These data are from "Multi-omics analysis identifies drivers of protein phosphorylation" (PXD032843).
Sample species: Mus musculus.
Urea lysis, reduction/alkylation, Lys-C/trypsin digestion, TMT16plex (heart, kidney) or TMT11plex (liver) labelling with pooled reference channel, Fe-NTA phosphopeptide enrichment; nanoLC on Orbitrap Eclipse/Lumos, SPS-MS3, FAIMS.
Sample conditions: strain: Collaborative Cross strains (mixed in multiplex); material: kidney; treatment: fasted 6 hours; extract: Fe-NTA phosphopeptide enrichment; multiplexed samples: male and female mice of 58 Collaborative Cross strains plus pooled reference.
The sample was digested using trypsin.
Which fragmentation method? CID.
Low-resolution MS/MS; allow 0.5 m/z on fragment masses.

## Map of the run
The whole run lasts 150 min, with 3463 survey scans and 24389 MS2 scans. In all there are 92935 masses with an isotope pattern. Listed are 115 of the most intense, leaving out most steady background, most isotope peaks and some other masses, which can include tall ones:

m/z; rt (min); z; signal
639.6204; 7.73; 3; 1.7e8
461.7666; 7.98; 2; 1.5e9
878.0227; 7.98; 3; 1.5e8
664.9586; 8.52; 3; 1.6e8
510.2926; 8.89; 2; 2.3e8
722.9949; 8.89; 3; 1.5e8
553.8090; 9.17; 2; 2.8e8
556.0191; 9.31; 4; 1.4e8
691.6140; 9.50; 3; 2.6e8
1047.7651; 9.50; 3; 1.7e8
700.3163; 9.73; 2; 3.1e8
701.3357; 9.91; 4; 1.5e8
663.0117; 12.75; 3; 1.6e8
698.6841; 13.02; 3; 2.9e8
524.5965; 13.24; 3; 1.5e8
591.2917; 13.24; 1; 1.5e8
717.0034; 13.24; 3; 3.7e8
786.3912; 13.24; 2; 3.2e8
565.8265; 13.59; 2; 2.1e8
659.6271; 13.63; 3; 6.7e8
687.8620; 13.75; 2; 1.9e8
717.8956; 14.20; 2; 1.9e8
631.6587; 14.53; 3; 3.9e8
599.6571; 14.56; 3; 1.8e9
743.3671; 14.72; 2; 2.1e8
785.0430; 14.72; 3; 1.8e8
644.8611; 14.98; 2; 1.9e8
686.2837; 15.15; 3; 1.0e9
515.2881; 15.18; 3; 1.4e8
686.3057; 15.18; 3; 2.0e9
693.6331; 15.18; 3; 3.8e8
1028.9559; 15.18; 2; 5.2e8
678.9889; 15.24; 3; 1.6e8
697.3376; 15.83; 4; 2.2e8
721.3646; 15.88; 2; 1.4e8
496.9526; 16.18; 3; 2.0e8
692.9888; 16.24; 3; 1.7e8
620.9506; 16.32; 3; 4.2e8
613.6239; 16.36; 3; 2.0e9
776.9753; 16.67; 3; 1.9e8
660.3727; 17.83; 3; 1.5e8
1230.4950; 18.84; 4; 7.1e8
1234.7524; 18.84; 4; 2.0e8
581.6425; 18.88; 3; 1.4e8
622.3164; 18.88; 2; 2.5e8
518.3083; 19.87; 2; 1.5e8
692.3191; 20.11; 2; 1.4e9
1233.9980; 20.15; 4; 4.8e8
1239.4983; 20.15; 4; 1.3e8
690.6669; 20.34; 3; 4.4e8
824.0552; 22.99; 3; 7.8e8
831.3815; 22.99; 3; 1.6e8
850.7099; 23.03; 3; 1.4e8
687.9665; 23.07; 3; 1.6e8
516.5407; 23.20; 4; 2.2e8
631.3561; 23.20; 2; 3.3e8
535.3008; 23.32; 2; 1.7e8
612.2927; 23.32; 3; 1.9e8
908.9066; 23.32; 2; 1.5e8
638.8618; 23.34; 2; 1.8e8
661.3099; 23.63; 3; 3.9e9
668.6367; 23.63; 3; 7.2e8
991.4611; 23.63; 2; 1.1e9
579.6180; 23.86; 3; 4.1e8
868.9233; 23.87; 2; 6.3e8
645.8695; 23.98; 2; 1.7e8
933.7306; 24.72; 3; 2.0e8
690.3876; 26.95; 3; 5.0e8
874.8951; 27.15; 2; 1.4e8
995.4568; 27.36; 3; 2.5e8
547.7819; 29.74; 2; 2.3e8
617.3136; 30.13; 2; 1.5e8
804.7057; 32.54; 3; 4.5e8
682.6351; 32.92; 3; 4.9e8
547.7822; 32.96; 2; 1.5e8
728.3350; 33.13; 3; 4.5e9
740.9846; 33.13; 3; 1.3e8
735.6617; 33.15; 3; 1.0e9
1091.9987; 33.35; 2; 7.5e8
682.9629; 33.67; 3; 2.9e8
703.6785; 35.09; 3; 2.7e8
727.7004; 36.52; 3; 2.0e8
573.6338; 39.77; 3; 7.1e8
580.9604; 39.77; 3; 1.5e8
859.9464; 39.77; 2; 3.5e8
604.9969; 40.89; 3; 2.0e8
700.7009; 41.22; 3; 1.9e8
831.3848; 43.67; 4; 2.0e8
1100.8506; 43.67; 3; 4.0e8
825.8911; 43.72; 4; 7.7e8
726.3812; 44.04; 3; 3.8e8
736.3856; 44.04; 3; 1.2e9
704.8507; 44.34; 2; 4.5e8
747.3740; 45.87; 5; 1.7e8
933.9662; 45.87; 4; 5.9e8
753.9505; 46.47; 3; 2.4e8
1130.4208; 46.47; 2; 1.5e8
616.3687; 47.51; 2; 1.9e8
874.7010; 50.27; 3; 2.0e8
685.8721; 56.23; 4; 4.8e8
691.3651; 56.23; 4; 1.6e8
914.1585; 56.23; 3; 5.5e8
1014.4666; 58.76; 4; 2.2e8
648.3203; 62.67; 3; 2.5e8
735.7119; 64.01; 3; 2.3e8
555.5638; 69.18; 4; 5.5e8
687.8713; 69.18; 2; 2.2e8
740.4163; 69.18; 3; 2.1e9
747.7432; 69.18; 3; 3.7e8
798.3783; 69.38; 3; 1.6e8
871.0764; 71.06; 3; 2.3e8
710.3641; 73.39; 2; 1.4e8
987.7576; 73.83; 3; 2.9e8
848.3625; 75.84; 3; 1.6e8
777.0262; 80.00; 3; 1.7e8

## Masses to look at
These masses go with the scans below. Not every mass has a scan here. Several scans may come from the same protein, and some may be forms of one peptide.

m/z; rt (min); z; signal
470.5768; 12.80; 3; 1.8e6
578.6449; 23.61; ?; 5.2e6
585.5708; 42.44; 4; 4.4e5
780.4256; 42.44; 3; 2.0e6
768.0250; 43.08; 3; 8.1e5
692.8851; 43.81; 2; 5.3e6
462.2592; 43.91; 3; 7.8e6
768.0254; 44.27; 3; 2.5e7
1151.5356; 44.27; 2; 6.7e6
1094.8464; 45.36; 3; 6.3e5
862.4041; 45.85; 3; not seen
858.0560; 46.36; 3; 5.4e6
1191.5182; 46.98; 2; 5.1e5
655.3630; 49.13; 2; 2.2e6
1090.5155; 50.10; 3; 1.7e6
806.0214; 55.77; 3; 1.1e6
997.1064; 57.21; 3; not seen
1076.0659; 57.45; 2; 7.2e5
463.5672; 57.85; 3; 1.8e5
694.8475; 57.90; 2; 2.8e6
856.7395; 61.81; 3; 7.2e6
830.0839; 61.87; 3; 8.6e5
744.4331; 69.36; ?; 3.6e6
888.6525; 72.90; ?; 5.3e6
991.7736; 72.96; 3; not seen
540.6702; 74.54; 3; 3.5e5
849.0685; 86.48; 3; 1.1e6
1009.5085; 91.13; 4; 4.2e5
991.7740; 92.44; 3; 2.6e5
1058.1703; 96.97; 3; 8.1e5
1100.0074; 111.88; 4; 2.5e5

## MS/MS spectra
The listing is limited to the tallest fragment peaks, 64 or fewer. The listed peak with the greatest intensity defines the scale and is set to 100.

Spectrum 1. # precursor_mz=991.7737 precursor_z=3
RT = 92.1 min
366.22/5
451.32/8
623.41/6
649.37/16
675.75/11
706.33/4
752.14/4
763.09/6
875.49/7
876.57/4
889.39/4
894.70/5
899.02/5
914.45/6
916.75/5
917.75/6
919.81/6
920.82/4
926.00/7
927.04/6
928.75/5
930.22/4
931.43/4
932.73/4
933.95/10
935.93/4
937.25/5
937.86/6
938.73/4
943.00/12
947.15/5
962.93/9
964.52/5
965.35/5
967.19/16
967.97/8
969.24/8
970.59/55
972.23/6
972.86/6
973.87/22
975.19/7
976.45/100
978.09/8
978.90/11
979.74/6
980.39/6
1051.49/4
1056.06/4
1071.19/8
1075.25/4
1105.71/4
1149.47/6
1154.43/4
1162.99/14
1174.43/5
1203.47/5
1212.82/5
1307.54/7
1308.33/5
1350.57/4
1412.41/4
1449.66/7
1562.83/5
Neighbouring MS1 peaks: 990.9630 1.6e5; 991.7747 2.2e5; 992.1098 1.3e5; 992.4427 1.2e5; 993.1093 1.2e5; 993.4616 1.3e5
Rank 1: [TMTpro]-MNVPETMNEVLDM[Oxidation]S[Phospho]DDEGDK[TMTpro]
Certainty: secure
From: a variant or close relative of Ankyrin-3 (Ank3, G5E8K5)
Labelled peaks: 451.32 [y1]; 623.41 [y3]; 649.37 [b3]; 675.75 [b9(2+)]; 706.33 [y9(2+)]; 875.49 [b5]; 876.57 [b5 M+1]; 933.95 [y13(2+)]; 964.52 [y6-H2O]; 976.45 [b6]; 1051.49 [y7-H3PO4]; 1149.47 [y7]; 1162.99 [y17(2+)]; 1350.57 [b9]; 1449.66 [b10]; 1562.83 [b11]

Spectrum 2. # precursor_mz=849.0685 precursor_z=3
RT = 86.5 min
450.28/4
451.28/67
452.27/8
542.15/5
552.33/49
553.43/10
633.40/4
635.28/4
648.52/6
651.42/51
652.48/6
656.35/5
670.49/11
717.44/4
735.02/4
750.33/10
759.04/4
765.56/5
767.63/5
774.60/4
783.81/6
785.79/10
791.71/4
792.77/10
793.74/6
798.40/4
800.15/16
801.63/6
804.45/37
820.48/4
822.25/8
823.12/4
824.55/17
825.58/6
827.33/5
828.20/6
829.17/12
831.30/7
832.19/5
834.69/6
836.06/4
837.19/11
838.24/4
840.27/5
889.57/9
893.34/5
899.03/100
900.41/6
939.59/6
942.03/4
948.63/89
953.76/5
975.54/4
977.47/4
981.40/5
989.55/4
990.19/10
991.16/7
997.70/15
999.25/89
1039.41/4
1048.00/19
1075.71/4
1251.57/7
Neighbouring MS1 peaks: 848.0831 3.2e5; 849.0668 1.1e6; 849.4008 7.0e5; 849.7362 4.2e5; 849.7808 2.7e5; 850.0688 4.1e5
Rank 1: [Acetyl]-S[Phospho]GEDEQQEQTIAEDLVVTK[TMTpro]
Certainty: probable
From: Proliferation-associated protein 2G4 (Pa2g4, P50580)
Labelled peaks: 451.28 [y1]; 452.27 [y1 M+1]; 542.15 [b5-H3PO4]; 552.33 [y2]; 553.43 [y2 M+1]; 633.40 [y3-H2O]; 635.28 [b11-H3PO4(2+)]; 651.42 [y3]; 652.48 [y3 M+1]; 750.33 [y4]; 792.77 [b14-H3PO4(2+)]; 798.40 [b7-H3PO4]; 889.57 [y13(2+) or b15-H2O(2+)]; 997.70 [b17(2+)]; 999.25 [b18-H3PO4(2+)]; 1048.00 [b18(2+)]; 1075.71 [y16(2+)]

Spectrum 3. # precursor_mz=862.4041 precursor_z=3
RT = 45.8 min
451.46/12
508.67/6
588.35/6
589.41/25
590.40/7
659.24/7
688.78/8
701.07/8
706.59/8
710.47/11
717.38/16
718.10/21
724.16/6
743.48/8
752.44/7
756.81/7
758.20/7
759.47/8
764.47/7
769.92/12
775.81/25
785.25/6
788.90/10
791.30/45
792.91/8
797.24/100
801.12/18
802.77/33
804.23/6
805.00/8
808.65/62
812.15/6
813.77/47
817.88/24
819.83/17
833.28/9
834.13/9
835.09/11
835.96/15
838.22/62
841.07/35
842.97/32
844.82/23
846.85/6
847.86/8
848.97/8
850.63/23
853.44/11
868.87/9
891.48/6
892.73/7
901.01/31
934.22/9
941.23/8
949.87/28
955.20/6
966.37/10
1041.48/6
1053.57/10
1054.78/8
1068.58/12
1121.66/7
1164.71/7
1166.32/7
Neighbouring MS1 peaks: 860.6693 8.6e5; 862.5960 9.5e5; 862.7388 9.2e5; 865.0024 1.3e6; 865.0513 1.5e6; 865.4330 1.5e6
Rank 1: [TMTpro]-TNS[Phospho]PSIS[Phospho]PSM[Oxidation]LSNAEHK[TMTpro] isolated at M+1
Certainty: outside chance
Competing matches: [TMTpro]-TNS[Phospho]PSISPSM[Oxidation]LS[Phospho]NAEHK[TMTpro] isolated at M+1 - outside chance; [TMTpro]-TNSPSISPS[Phospho]M[Oxidation]LS[Phospho]NAEHK[TMTpro] isolated at M+1 - outside chance; [TMTpro]-TNSPSIS[Phospho]PSM[Oxidation]LS[Phospho]NAEHK[TMTpro] isolated at M+1 - outside chance
Too few site-determining ions to place the modification firmly.
From: Ataxin-2 (Atxn2, O70305), if the peptide is right
Labelled peaks for the first candidate: 451.46 [y1]; 588.35 [y2]; 589.41 [b3-H3PO4]; 590.40 [b3-H3PO4 M+1]; 717.38 [y3 or y10(2+)]; 792.91 [b12-H3PO4(2+)]; 801.12 [y11(2+)]; 808.65 [y12-H3PO4(2+)]; 853.44 [b5-H2O]; 901.01 [y13(2+)]; 949.87 [b15-H3PO4(2+) or y14(2+)]; 966.37 [b6-H2O]; 1053.57 [b7-H3PO4]

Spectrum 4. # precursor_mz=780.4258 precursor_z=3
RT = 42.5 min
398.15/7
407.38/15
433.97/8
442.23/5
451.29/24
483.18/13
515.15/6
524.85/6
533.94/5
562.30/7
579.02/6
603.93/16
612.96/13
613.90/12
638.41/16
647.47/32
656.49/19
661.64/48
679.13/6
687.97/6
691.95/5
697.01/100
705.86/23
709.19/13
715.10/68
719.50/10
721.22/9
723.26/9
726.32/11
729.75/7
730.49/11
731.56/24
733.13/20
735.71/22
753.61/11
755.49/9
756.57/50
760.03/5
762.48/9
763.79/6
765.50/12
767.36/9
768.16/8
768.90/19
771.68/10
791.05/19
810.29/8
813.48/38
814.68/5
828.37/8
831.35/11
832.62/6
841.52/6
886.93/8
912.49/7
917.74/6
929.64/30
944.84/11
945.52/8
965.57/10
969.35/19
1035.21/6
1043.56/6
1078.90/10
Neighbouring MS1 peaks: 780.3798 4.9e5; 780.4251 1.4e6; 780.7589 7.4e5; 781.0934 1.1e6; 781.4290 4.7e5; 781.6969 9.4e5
Rank 1: [TMTpro]-HGPAQAVTGTSVTS[Phospho]PIK[TMTpro]
Certainty: secure
From: Cyclin-T2 (Ccnt2, Q7TQK0)
Labelled peaks: 433.97 [b6(2+)]; 442.23 [b1]; 451.29 [y1]; 533.94 [b8(2+)]; 612.96 [b10(2+)]; 647.47 [b11-H2O(2+)]; 656.49 [b11(2+)]; 661.64 [y3]; 687.97 [y10(2+)]; 697.01 [b12-H2O(2+)]; 705.86 [b12(2+)]; 730.49 [y4-H3PO4]; 756.57 [b13(2+)]; 791.05 [b14-H3PO4(2+)]; 828.37 [y4 or y13-H2O(2+)]; 929.64 [y5]; 965.57 [b7]

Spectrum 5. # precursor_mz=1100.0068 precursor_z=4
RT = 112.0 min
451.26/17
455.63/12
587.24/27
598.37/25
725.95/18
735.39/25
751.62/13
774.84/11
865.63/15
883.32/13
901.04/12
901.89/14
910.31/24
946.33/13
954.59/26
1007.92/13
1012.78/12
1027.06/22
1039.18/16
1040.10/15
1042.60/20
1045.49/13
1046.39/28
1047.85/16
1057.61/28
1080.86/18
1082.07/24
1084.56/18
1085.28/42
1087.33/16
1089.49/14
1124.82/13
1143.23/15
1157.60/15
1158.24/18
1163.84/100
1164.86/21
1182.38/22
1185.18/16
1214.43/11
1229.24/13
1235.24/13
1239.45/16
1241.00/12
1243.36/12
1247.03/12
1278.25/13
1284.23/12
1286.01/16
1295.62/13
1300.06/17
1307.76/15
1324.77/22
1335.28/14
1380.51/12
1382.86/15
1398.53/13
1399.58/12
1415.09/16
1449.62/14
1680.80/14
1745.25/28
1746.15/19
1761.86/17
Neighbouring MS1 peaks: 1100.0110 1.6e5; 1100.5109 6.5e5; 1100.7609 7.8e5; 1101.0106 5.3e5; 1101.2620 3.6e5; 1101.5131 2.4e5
Rank 1: not identified

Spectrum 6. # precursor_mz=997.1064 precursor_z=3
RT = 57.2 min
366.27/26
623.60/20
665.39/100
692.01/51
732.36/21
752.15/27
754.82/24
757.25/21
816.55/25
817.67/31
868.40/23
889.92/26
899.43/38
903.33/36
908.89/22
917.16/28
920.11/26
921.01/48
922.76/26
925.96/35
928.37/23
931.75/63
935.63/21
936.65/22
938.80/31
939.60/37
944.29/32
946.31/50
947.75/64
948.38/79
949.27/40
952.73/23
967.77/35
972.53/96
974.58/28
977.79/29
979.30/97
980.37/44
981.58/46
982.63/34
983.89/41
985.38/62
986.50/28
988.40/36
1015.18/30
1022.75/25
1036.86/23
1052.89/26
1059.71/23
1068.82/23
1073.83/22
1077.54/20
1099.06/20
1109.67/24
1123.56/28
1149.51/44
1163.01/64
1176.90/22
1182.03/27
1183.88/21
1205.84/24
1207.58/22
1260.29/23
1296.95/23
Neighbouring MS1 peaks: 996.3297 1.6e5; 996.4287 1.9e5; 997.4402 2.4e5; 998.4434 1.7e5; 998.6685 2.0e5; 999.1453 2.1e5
Compared with scan 1, the neutral mass is about 16.00 Da heavier. Recurring here: scan 1's y3, y7 and y17(2+). Shifted by that mass: that scan's b3 to 665.39.
Rank 1: [TMTpro]-M[Oxidation]NVPETM[Oxidation]NEVLDMS[Phospho]DDEGDK[TMTpro]
Certainty: probable
Competing matches: [TMTpro]-M[Oxidation]NVPETMNEVLDM[Oxidation]S[Phospho]DDEGDK[TMTpro] - outside chance
Too few site-determining ions to place the modification firmly.
From: a variant or close relative of Ankyrin-3 (Ank3, G5E8K5)
Labelled peaks for the first candidate: 623.60 [y3]; 665.39 [b3]; 732.36 [b10-H2O(2+)]; 754.82 [y10(2+)]; 921.01 [b13(2+)]; 925.96 [y13(2+)]; 974.58 [b6-H2O]; 1149.51 [y7]; 1163.01 [y17(2+)]; 1183.88 [b17(2+)]

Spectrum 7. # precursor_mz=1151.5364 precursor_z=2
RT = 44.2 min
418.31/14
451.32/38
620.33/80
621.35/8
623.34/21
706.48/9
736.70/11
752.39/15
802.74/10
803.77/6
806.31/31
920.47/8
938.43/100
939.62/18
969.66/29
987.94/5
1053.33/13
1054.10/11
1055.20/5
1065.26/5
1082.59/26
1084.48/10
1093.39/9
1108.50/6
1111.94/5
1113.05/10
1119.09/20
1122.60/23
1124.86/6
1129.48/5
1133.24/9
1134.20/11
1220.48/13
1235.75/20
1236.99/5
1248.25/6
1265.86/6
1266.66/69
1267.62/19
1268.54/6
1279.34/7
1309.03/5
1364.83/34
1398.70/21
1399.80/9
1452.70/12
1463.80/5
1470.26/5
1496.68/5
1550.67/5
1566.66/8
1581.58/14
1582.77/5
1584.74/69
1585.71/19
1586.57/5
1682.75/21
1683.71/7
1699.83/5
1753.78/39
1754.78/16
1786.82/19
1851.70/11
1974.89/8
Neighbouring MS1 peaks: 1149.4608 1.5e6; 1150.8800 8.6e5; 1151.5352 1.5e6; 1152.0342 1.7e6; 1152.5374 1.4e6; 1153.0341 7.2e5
Rank 1: [TMTpro]-LSDGEYIS[Phospho]DGEEGDK[TMTpro]
Certainty: secure
From: Ankyrin-3 (Ank3, G5E8K5)
Labelled peaks: 418.31 [b1]; 451.32 [y1]; 620.33 [b3]; 621.35 [b3 M+1]; 623.34 [y3]; 752.39 [y4]; 806.31 [b5]; 920.47 [y6-H2O]; 938.43 [y6]; 939.62 [y6 M+1]; 969.66 [b6]; 1082.59 [b7]; 1122.60 [y8-H3PO4]; 1220.48 [y8]; 1235.75 [y9-H3PO4]; 1266.66 [b9-H3PO4]; 1267.62 [b9-H3PO4 M+1]; 1398.70 [y10-H3PO4]; 1399.80 [y10-H3PO4 M+1]; 1452.70 [b11-H3PO4]; 1496.68 [y10]; 1550.67 [b11]; 1581.58 [b12-H3PO4]; 1582.77 [b12-H3PO4 M+1]; 1584.74 [y12-H3PO4]; 1585.71 [y12-H3PO4 M+1]; 1682.75 [y12]; 1683.71 [y12 M+1]; 1699.83 [y13-H3PO4]; 1753.78 [b14-H3PO4]; 1754.78 [b14-H3PO4 M+1]; 1786.82 [y14-H3PO4]; 1851.70 [b14]

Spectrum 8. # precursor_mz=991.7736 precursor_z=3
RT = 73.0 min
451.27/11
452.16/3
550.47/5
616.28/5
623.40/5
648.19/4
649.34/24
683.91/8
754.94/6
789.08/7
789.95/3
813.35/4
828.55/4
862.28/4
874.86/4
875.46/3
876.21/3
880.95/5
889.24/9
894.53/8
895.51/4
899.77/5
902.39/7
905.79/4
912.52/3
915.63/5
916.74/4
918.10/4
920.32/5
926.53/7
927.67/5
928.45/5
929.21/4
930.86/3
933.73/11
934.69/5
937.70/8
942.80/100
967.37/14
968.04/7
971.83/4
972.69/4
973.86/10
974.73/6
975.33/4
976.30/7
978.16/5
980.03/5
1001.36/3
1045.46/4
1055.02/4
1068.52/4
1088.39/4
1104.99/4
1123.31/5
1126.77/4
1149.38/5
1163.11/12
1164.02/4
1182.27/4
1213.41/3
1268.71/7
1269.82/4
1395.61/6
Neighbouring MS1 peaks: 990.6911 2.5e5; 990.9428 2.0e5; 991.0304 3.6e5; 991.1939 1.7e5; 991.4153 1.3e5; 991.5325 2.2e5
Same precursor as scan 1, but 19 min earlier. A modification may sit on another residue here, which would move the fragments between the two sites. The peaks in common include that scan's b3, b5, y1, y3, y7 and y17(2+).
Rank 1: [TMTpro]-MNVPETM[Oxidation]NEVLDMS[Phospho]DDEGDK[TMTpro]
Certainty: probable
From: a variant or close relative of Ankyrin-3 (Ank3, G5E8K5)
Labelled peaks: 451.27 [y1]; 452.16 [y1 M+1]; 623.40 [y3]; 649.34 [b3]; 683.91 [b9(2+)]; 754.94 [y10(2+)]; 875.46 [b5]; 1149.38 [y7]; 1163.11 [y17(2+)]; 1395.61 [y9]

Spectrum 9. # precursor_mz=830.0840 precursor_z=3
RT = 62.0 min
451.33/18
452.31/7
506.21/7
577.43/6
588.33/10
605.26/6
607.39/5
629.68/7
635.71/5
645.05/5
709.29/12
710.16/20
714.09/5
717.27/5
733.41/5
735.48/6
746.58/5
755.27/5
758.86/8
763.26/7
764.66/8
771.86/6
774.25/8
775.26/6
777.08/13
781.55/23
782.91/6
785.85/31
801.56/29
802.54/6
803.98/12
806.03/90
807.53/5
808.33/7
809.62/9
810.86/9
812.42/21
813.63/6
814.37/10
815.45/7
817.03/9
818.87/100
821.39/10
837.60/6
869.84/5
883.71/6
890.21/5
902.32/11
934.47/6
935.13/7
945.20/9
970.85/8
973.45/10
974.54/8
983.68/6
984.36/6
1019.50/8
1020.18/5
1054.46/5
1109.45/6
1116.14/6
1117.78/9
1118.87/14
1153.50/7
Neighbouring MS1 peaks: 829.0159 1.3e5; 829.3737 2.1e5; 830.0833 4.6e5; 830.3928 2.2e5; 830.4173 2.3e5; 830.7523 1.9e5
Rank 1: [TMTpro]-TNSPSIS[Phospho]PSMLSNAEHK[TMTpro]
Certainty: outside chance
Competing matches: [TMTpro]-TNS[Phospho]PSISPSMLSNAEHK[TMTpro] - outside chance; [TMTpro]-TNSPS[Phospho]ISPSMLSNAEHK[TMTpro] - outside chance
Too few site-determining ions to place the modification firmly.
From: Ataxin-2 (Atxn2, O70305)
Labelled peaks for the first candidate: 451.33 [y1]; 452.31 [y1 M+1]; 588.33 [y2]; 607.39 [b3]; 709.29 [y10(2+)]; 717.27 [y3]; 902.32 [y5]; 970.85 [b16-H3PO4(2+)]; 973.45 [b7-H3PO4]; 1019.50 [b16(2+)]; 1054.46 [b7-NH3]

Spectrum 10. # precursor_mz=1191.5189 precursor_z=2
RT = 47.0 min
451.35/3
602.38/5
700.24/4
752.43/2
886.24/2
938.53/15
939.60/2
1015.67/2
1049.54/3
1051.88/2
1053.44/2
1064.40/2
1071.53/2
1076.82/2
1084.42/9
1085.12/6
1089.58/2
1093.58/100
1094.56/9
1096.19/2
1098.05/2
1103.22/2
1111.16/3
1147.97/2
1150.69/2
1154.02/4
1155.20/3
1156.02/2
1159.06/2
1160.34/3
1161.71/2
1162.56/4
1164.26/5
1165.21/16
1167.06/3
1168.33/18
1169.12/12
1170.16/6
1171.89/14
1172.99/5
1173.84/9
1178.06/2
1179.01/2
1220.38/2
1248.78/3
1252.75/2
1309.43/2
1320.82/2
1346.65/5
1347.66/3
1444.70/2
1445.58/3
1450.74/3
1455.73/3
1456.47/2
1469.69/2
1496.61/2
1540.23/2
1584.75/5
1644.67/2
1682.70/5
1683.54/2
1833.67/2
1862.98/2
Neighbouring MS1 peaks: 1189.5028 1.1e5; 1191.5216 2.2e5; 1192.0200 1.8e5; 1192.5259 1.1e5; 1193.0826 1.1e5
Against scan 7, this peptide measures about 79.97 Da heavier. Shared peaks include scan 7's y1, y4, y6, y8, y10 and y12. Shifted by that mass: that scan's b6 to 1049.54, b7 to 1162.56.
Rank 1: [TMTpro]-LS[Phospho]DGEYIS[Phospho]DGEEGDK[TMTpro]
Certainty: probable
From: Ankyrin-3 (Ank3, G5E8K5)
Labelled peaks: 451.35 [y1]; 602.38 [b3-H3PO4]; 752.43 [y4]; 938.53 [y6]; 939.60 [y6 M+1]; 1049.54 [b6]; 1053.44 [y7]; 1162.56 [b7]; 1220.38 [y8]; 1346.65 [b9-H3PO4]; 1347.66 [b9-H3PO4 M+1]; 1496.61 [y10]; 1584.75 [y12-H3PO4]; 1682.70 [y12]; 1683.54 [y12 M+1]; 1833.67 [b14-H3PO4]

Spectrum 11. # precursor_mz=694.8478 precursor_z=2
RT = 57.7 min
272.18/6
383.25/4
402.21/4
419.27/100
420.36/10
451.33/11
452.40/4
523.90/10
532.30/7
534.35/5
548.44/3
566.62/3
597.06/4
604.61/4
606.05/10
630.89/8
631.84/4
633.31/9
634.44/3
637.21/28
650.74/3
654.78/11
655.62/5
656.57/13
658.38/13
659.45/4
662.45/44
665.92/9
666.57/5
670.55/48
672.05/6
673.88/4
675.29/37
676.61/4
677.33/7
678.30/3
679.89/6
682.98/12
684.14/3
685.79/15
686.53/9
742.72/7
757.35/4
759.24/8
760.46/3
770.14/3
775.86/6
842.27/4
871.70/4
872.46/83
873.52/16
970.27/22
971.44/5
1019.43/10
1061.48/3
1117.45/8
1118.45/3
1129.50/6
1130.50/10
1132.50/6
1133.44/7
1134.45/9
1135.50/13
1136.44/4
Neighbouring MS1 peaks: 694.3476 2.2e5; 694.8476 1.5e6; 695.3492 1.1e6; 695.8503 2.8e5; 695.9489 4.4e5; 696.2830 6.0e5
Rank 1: [TMTpro]-NLGS[Phospho]VDFPR
Certainty: secure
From: N-acyl-aromatic-L-amino acid amidohydrolase (carboxylate-forming) (Acy3, Q91XE4)
Labelled peaks: 272.18 [y2]; 402.21 [y3-NH3]; 419.27 [y3 or b1]; 532.30 [b2]; 534.35 [y4]; 633.31 [y5]; 634.44 [y5 M+1]; 658.38 [b4-H3PO4]; 659.45 [b4-H3PO4 M+1]; 685.79 [parent-H2O(2+)]; 757.35 [b5-H3PO4]; 759.24 [y7-H3PO4]; 872.46 [y8-H3PO4 or b6-H3PO4]; 970.27 [y8 or b6]; 1019.43 [b7-H3PO4]; 1117.45 [b7]; 1118.45 [b7 M+1]

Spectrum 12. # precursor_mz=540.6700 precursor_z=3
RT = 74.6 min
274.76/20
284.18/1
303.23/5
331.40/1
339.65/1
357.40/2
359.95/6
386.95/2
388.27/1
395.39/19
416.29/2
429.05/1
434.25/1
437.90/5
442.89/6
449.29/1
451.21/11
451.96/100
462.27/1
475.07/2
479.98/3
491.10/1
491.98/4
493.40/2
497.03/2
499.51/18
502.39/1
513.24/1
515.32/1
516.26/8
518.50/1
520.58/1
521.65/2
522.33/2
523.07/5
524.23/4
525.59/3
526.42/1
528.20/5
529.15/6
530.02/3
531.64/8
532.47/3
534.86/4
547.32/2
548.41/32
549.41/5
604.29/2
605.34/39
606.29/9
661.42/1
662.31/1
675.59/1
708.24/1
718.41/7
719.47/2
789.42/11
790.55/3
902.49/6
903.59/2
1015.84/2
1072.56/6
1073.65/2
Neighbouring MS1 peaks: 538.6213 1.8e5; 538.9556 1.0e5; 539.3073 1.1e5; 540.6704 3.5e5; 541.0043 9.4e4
Rank 1: [TMTpro]-ELNQLLGPK[TMTpro]
Certainty: secure
From: N-acyl-aromatic-L-amino acid amidohydrolase (carboxylate-forming) (Acy3, Q91XE4)
Labelled peaks: 274.76 [y2(2+)]; 303.23 [y3(2+)]; 359.95 [y4(2+)]; 395.39 [b4(2+)]; 442.89 [b5-H2O(2+)]; 451.21 [y1]; 451.96 [b5(2+)]; 499.51 [b6-H2O(2+)]; 548.41 [y2]; 549.41 [y2 M+1]; 605.34 [y3]; 606.29 [y3 M+1]; 718.41 [y4]; 719.47 [y4 M+1]; 789.42 [b4]; 790.55 [b4 M+1]; 902.49 [b5]; 903.59 [b5 M+1]; 1072.56 [b7]

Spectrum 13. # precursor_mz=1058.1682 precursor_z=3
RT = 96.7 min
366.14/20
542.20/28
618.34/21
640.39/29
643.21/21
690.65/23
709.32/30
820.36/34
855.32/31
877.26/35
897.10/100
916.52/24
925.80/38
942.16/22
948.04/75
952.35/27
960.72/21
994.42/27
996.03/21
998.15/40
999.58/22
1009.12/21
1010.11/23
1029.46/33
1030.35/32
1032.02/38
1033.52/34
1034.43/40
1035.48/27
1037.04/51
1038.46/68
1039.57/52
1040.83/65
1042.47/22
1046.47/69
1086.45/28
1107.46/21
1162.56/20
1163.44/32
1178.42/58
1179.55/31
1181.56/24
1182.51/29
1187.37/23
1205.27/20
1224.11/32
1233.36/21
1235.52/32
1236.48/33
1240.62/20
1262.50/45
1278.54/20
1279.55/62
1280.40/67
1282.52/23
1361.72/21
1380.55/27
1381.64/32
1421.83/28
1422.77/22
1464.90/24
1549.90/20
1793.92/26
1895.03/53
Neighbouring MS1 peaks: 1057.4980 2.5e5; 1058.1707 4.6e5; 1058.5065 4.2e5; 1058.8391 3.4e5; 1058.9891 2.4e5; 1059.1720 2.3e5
Rank 1: [TMTpro]-AELAMSSLAGWQNETPSGSLES[Phospho]PAQAR
Certainty: secure
From: Ankyrin-3 (Ank3, G5E8K5)
Labelled peaks: 542.20 [y5]; 618.34 [b3]; 640.39 [y12(2+)]; 690.65 [y13(2+)]; 709.32 [y6]; 820.36 [b5]; 897.10 [b14(2+)]; 994.42 [b7]; 996.03 [b16(2+)]; 998.15 [y18(2+)]; 1033.52 [y19(2+)]; 1038.46 [y9]; 1107.46 [b8]; 1178.42 [b9]; 1179.55 [b9 M+1]; 1181.56 [y12-H3PO4]; 1182.51 [y11]; 1235.52 [b10]; 1278.54 [y24(2+)]; 1279.55 [y12]; 1282.52 [y13-H3PO4]; 1380.55 [y13]; 1421.83 [b11]; 1422.77 [b11 M+1]; 1549.90 [b12]

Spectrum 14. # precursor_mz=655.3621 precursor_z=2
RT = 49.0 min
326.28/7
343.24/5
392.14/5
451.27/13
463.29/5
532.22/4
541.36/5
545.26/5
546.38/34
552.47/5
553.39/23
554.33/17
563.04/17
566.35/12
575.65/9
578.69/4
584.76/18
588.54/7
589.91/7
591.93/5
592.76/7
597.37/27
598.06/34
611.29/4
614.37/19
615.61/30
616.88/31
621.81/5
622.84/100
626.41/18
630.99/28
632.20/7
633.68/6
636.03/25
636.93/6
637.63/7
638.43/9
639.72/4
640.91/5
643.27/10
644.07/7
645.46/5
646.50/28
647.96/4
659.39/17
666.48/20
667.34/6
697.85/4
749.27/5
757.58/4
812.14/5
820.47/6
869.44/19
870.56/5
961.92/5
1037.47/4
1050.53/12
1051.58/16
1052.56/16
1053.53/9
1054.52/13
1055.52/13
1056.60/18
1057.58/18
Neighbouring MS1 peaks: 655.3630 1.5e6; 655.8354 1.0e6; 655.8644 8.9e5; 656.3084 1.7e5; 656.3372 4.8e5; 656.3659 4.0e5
Rank 1: not identified

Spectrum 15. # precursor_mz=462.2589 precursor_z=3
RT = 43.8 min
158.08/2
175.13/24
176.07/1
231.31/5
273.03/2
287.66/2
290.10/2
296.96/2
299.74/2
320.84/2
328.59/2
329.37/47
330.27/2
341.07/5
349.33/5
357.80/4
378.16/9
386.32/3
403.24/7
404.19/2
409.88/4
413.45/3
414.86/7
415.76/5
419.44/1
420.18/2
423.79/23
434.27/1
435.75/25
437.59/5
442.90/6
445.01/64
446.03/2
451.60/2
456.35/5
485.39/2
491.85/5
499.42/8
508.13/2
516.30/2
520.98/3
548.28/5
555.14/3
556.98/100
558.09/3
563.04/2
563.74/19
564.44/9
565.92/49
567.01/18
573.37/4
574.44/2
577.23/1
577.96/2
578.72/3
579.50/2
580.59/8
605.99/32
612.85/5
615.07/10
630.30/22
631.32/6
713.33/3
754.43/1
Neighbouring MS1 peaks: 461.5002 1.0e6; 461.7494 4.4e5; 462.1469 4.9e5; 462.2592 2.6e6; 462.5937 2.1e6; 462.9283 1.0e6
Rank 1: [TMTpro]-RLT[Phospho]GGLLDR
Certainty: secure
From: Ankyrin-3 (Ank3, G5E8K5)
Labelled peaks: 175.13 [y1]; 329.37 [b3-H3PO4(2+)]; 378.16 [b3(2+)]; 403.24 [y3]; 404.19 [y3 M+1]; 442.90 [b6-H3PO4(2+)]; 491.85 [b6(2+)]; 499.42 [b7-H3PO4(2+)]; 516.30 [y4]; 548.28 [b7(2+)]; 556.98 [b8-H3PO4(2+)]; 573.37 [y5]; 605.99 [b8(2+)]; 630.30 [y6]; 631.32 [y6 M+1]; 713.33 [y7-H3PO4]

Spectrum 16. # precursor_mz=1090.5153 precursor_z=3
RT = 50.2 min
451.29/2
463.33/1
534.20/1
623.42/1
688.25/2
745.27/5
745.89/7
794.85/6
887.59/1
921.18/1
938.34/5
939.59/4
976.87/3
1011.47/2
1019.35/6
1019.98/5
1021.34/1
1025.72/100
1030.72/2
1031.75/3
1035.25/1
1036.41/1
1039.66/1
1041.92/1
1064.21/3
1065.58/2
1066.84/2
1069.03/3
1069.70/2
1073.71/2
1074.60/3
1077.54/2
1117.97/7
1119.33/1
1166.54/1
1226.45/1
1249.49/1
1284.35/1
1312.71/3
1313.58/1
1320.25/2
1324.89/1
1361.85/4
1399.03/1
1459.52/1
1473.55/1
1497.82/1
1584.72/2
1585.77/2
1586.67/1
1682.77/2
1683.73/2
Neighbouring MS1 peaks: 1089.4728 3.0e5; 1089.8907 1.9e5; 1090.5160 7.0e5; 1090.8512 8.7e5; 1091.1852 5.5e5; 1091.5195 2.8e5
Rank 1: [TMTpro]-ASAPEK[TMTpro]LS[Phospho]DGEYIS[Phospho]DGEEGDK[TMTpro]
Certainty: uncertain
Competing matches: [TMTpro]-ASAPEK[TMTpro]LS[Phospho]DGEY[Phospho]ISDGEEGDK[TMTpro] - outside chance
Too few site-determining ions to place the modification firmly.
From: Ankyrin-3 (Ank3, G5E8K5)
Labelled peaks for the first candidate: 688.25 [b8-H3PO4(2+)]; 745.89 [b9-H3PO4(2+)]; 938.34 [y6]; 976.87 [b13-H3PO4(2+)]; 1025.72 [b13(2+)]; 1117.97 [b15-H3PO4(2+)]; 1584.72 [y12-H3PO4]; 1585.77 [y12-H3PO4 M+1]

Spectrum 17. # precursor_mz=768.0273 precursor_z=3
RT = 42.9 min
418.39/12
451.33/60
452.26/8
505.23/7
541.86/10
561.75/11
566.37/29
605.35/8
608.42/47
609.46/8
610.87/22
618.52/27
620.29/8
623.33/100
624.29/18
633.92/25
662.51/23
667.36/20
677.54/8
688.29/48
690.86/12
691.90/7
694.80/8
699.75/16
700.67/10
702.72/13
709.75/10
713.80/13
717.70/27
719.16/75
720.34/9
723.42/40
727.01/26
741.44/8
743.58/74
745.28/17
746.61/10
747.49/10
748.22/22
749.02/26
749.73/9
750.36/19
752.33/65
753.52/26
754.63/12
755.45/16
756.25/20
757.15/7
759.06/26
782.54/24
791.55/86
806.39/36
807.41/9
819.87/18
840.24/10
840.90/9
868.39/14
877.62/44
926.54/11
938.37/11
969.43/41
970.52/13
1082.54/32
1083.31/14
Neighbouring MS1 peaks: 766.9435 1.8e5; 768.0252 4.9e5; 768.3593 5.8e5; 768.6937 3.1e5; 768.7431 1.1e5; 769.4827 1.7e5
Same neutral mass as scan 7, at another charge. The peaks in common include that scan's b3, b5, b6, b7, y1, y3, y4 and y6.
Rank 1: [TMTpro]-LSDGEYIS[Phospho]DGEEGDK[TMTpro]
Certainty: secure
From: Ankyrin-3 (Ank3, G5E8K5)
Labelled peaks: 418.39 [b1]; 451.33 [y1]; 452.26 [y1 M+1]; 505.23 [b2]; 541.86 [b7(2+)]; 561.75 [y8-H3PO4(2+)]; 566.37 [y2]; 605.35 [y3-H2O]; 610.87 [y8(2+)]; 618.52 [y9-H3PO4(2+)]; 620.29 [b3]; 623.33 [y3]; 624.29 [y3 M+1]; 633.92 [b9-H3PO4(2+)]; 662.51 [b10-H3PO4(2+)]; 667.36 [y9(2+)]; 677.54 [b4]; 727.01 [b11-H3PO4(2+)]; 749.02 [y10(2+)]; 752.33 [y4]; 753.52 [y4 M+1]; 791.55 [b12-H3PO4(2+)]; 806.39 [b5]; 807.41 [b5 M+1]; 819.87 [b13-H3PO4(2+)]; 840.24 [b12(2+)]; 877.62 [b14-H3PO4(2+)]; 926.54 [b14(2+)]; 938.37 [y6]; 969.43 [b6]; 970.52 [b6 M+1]; 1082.54 [b7]

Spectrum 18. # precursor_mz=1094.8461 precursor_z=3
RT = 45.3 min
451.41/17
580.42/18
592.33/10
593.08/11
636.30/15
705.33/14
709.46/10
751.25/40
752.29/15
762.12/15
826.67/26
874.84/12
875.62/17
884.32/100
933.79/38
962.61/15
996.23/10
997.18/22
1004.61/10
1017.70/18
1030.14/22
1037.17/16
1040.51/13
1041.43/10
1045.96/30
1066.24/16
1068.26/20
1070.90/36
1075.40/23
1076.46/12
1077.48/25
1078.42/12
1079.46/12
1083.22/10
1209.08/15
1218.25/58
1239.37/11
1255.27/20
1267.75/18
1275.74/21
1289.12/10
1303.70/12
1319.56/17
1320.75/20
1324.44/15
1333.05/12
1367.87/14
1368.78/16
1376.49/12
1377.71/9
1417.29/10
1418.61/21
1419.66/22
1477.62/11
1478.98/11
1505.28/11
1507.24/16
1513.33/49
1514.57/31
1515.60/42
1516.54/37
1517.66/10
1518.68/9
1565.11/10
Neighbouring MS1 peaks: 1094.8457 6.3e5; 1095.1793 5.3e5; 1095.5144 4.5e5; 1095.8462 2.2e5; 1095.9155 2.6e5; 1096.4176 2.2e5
Rank 1: unassigned

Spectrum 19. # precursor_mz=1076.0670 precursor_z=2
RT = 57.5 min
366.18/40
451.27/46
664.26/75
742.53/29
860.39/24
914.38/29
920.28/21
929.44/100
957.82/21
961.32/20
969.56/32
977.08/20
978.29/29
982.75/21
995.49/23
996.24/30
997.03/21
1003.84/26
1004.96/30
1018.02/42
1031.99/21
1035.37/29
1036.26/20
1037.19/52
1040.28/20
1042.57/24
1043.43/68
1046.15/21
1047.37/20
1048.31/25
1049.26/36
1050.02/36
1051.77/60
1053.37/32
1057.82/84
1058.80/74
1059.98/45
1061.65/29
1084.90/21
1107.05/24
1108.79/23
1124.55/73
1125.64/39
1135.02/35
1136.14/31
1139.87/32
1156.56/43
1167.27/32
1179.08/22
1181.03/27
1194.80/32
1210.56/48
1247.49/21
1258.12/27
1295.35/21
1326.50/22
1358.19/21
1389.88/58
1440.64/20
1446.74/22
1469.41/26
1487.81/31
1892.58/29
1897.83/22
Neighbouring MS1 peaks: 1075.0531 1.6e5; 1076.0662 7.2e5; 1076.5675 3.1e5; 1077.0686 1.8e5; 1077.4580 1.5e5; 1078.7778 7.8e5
Rank 1: [TMTpro]-TEEPVS[Phospho]PLTAYQK[TMTpro]
Certainty: secure
From: Ankyrin-3 (Ank3, G5E8K5)
Labelled peaks: 451.27 [y1]; 664.26 [b3]; 742.53 [y3]; 860.39 [b5]; 914.38 [y5]; 929.44 [b6-H3PO4]; 1124.55 [y7]; 1125.64 [y7 M+1]; 1389.88 [y10-H3PO4]; 1487.81 [y10]

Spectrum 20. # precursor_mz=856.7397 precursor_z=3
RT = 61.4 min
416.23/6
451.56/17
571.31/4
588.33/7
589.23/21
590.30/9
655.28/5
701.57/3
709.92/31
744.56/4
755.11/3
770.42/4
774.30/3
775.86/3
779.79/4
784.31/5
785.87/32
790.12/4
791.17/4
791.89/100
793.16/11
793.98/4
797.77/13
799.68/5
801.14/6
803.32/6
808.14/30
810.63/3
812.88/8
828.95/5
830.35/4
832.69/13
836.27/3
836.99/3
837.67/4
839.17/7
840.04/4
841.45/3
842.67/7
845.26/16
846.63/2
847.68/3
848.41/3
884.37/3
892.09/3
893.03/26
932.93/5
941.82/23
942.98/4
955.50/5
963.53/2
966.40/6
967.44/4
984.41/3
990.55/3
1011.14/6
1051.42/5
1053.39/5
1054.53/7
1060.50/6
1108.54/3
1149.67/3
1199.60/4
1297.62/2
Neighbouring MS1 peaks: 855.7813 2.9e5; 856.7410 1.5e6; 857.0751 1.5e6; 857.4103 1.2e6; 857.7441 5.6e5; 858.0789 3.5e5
Rank 1: [TMTpro]-TNS[Phospho]PSIS[Phospho]PSMLSNAEHK[TMTpro]
Certainty: uncertain
Competing matches: [TMTpro]-TNS[Phospho]PSISPSMLS[Phospho]NAEHK[TMTpro] - outside chance; [TMTpro]-TNSPSIS[Phospho]PSMLS[Phospho]NAEHK[TMTpro] - outside chance; [TMTpro]-TNS[Phospho]PSISPS[Phospho]MLSNAEHK[TMTpro] - outside chance
Too few site-determining ions to place the modification firmly.
From: Ataxin-2 (Atxn2, O70305), if the peptide is right
Labelled peaks for the first candidate: 451.56 [y1 or y5(2+)]; 588.33 [y2]; 589.23 [b3-H3PO4]; 590.30 [b3-H3PO4 M+1]; 770.42 [y4-H2O]; 784.31 [b4]; 793.16 [y11(2+)]; 893.03 [y13(2+)]; 941.82 [y14(2+) or b15-H3PO4(2+)]; 984.41 [b6]

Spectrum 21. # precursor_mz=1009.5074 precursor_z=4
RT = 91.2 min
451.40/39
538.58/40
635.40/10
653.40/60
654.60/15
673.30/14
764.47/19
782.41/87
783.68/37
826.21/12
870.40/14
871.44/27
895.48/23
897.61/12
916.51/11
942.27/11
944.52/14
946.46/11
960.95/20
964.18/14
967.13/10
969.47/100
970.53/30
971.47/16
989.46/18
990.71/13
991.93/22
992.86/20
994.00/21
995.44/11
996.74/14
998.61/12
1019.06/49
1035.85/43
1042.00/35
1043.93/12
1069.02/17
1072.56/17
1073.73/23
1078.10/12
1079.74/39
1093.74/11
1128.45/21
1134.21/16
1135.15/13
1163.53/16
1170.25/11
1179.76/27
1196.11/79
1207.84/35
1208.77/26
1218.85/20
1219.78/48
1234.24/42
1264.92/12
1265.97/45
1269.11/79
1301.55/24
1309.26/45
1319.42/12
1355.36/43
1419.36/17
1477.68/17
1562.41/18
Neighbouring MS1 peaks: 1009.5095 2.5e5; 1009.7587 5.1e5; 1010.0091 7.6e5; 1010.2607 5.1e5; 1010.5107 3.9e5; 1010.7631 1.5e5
Rank 1: [TMTpro]-LS[Phospho]DGLVPSQGNIEHPTGGPPVVTAEDTSLEDSK[TMTpro]
Certainty: secure
From: Ankyrin-3 (Ank3, G5E8K5)
Labelled peaks: 451.40 [y1]; 635.40 [y3-H2O]; 653.40 [y3]; 654.60 [y3 M+1]; 764.47 [y4-H2O]; 782.41 [y4]; 870.40 [b5]; 871.44 [b6-H3PO4]; 895.48 [y5]; 946.46 [y15(2+)]; 969.47 [b6]; 970.53 [b6 M+1]; 990.71 [y26(3+)]; 1043.93 [b17(2+)]; 1093.74 [y19-H2O(2+) or y29(3+)]; 1170.25 [b21-H3PO4(2+)]; 1269.11 [b22(2+)]; 1319.42 [b23(2+)]; 1419.36 [b25(2+)]

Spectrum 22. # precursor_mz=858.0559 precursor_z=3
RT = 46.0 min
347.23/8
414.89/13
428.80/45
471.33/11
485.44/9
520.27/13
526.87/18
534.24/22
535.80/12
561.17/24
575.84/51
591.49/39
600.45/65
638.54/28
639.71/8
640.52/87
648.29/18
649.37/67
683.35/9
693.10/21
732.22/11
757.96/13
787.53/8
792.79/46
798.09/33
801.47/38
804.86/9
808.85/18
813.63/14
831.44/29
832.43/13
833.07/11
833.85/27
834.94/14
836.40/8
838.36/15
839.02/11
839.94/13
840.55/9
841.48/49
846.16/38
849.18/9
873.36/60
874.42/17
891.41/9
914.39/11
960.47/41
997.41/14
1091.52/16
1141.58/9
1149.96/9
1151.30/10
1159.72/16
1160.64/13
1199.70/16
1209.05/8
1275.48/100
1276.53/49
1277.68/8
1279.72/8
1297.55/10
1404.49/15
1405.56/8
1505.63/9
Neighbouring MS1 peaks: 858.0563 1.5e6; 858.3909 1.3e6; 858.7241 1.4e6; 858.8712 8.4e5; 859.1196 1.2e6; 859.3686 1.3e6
Rank 1: [TMTpro]-RYS[Phospho]YLTEPSMSPQSPC[Carbamidomethyl]ER
Certainty: secure
From: Ankyrin-3 (Ank3, G5E8K5)
Labelled peaks: 347.23 [b3-H3PO4(2+)]; 428.80 [b4-H3PO4(2+)]; 485.44 [b5-H3PO4(2+)]; 534.24 [b5(2+)]; 535.80 [b6-H3PO4(2+)]; 561.17 [y4]; 600.45 [b7-H3PO4(2+)]; 638.54 [y11(2+)]; 648.29 [y5]; 757.96 [b10-H3PO4(2+)]; 798.09 [b10-H2O(2+)]; 801.47 [b11-H3PO4(2+)]; 841.48 [b11-H2O(2+)]; 873.36 [y7]; 874.42 [y7 M+1]; 891.41 [y15(2+)]; 914.39 [b13-H3PO4(2+)]; 960.47 [y8]; 997.41 [b14-H2O(2+)]; 1091.52 [y9]; 1199.70 [b17(2+) or b7-H3PO4]; 1275.48 [y11]; 1276.53 [y11 M+1]; 1279.72 [b7-H2O]; 1297.55 [b7]; 1404.49 [y12]; 1405.56 [y12 M+1]; 1505.63 [y13]

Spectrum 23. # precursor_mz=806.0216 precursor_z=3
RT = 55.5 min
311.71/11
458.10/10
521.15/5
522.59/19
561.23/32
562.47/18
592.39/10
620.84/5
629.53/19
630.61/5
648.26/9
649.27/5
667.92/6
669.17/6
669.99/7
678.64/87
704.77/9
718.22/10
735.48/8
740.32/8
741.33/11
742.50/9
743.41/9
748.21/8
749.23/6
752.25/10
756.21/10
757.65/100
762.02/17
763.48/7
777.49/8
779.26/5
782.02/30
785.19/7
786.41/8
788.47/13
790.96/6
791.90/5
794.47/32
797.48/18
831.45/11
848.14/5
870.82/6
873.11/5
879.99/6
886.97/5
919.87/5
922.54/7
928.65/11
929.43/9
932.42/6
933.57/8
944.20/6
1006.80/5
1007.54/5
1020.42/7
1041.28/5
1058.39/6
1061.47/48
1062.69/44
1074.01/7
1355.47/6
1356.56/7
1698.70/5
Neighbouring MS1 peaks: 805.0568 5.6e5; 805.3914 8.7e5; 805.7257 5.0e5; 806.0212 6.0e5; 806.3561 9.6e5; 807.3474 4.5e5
Rank 1: [TMTpro]-YSYLTEPSMS[Phospho]PQSPC[Carbamidomethyl]ER
Certainty: probable
From: Ankyrin-3 (Ank3, G5E8K5)
Labelled peaks: 561.23 [y4]; 620.84 [y10-H2O(2+)]; 629.53 [y11-H3PO4(2+) or y10(2+)]; 648.26 [y5]; 678.64 [y11(2+)]; 718.22 [b3]; 763.48 [b10-H2O(2+)]; 831.45 [b4]; 928.65 [b13(2+)]; 932.42 [b5]; 1061.47 [b6]; 1355.47 [y11]; 1698.70 [y14]

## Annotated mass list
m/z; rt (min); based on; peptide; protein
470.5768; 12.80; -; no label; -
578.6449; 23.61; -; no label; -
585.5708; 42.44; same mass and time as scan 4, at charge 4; [TMTpro]-HGPAQAVTGTSVTS[Phospho]PIK[TMTpro]; Ccnt2
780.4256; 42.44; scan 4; [TMTpro]-HGPAQAVTGTSVTS[Phospho]PIK[TMTpro]; Ccnt2
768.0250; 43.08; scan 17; [TMTpro]-LSDGEYIS[Phospho]DGEEGDK[TMTpro]; Ank3
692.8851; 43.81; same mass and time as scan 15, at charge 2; [TMTpro]-RLT[Phospho]GGLLDR; Ank3
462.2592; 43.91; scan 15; [TMTpro]-RLT[Phospho]GGLLDR; Ank3
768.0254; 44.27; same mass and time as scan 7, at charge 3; [TMTpro]-LSDGEYIS[Phospho]DGEEGDK[TMTpro]; Ank3
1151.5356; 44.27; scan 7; [TMTpro]-LSDGEYIS[Phospho]DGEEGDK[TMTpro]; Ank3
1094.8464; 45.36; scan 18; no label; -
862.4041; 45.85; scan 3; [TMTpro]-TNS[Phospho]PSIS[Phospho]PSM[Oxidation]LSNAEHK[TMTpro] isolated at M+1 (only a guess); Atxn2, if the peptide is right
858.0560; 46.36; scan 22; [TMTpro]-RYS[Phospho]YLTEPSMSPQSPC[Carbamidomethyl]ER; Ank3
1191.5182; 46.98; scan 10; [TMTpro]-LS[Phospho]DGEYIS[Phospho]DGEEGDK[TMTpro]; Ank3
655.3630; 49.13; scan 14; no label; -
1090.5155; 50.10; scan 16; [TMTpro]-ASAPEK[TMTpro]LS[Phospho]DGEYIS[Phospho]DGEEGDK[TMTpro] (site uncertain); Ank3
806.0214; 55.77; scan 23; [TMTpro]-YSYLTEPSMS[Phospho]PQSPC[Carbamidomethyl]ER; Ank3
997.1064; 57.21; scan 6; [TMTpro]-M[Oxidation]NVPETM[Oxidation]NEVLDMS[Phospho]DDEGDK[TMTpro] (site uncertain); a variant or close relative of Ank3
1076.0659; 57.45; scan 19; [TMTpro]-TEEPVS[Phospho]PLTAYQK[TMTpro]; Ank3
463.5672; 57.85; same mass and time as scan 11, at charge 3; [TMTpro]-NLGS[Phospho]VDFPR; Acy3
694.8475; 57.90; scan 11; [TMTpro]-NLGS[Phospho]VDFPR; Acy3
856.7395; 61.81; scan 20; [TMTpro]-TNS[Phospho]PSIS[Phospho]PSMLSNAEHK[TMTpro] (only a guess); Atxn2, if the peptide is right
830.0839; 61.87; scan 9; [TMTpro]-TNSPSIS[Phospho]PSMLSNAEHK[TMTpro] (site uncertain); Atxn2
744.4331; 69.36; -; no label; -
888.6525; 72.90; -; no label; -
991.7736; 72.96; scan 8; [TMTpro]-MNVPETM[Oxidation]NEVLDMS[Phospho]DDEGDK[TMTpro]; a variant or close relative of Ank3
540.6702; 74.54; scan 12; [TMTpro]-ELNQLLGPK[TMTpro]; Acy3
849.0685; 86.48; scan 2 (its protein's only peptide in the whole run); [Acetyl]-S[Phospho]GEDEQQEQTIAEDLVVTK[TMTpro]; Pa2g4 (rests on one peptide)
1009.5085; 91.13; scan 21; [TMTpro]-LS[Phospho]DGLVPSQGNIEHPTGGPPVVTAEDTSLEDSK[TMTpro]; Ank3
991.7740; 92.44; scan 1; [TMTpro]-MNVPETMNEVLDM[Oxidation]S[Phospho]DDEGDK[TMTpro]; a variant or close relative of Ank3
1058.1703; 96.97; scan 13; [TMTpro]-AELAMSSLAGWQNETPSGSLES[Phospho]PAQAR; Ank3
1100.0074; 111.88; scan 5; no label; -

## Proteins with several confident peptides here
- Scans 1, 6, 7, 8, 10, 13, 15, 16, 17, 19, 21, 22 and 23: 9 peptides of Ankyrin-3 (Ank3, G5E8K5) or of its close relatives.
- Scans 11 and 12: 2 peptides of N-acyl-aromatic-L-amino acid amidohydrolase (carboxylate-forming) (Acy3, Q91XE4). These scans cover residues 95-103 and 224-232 of its 318 residues.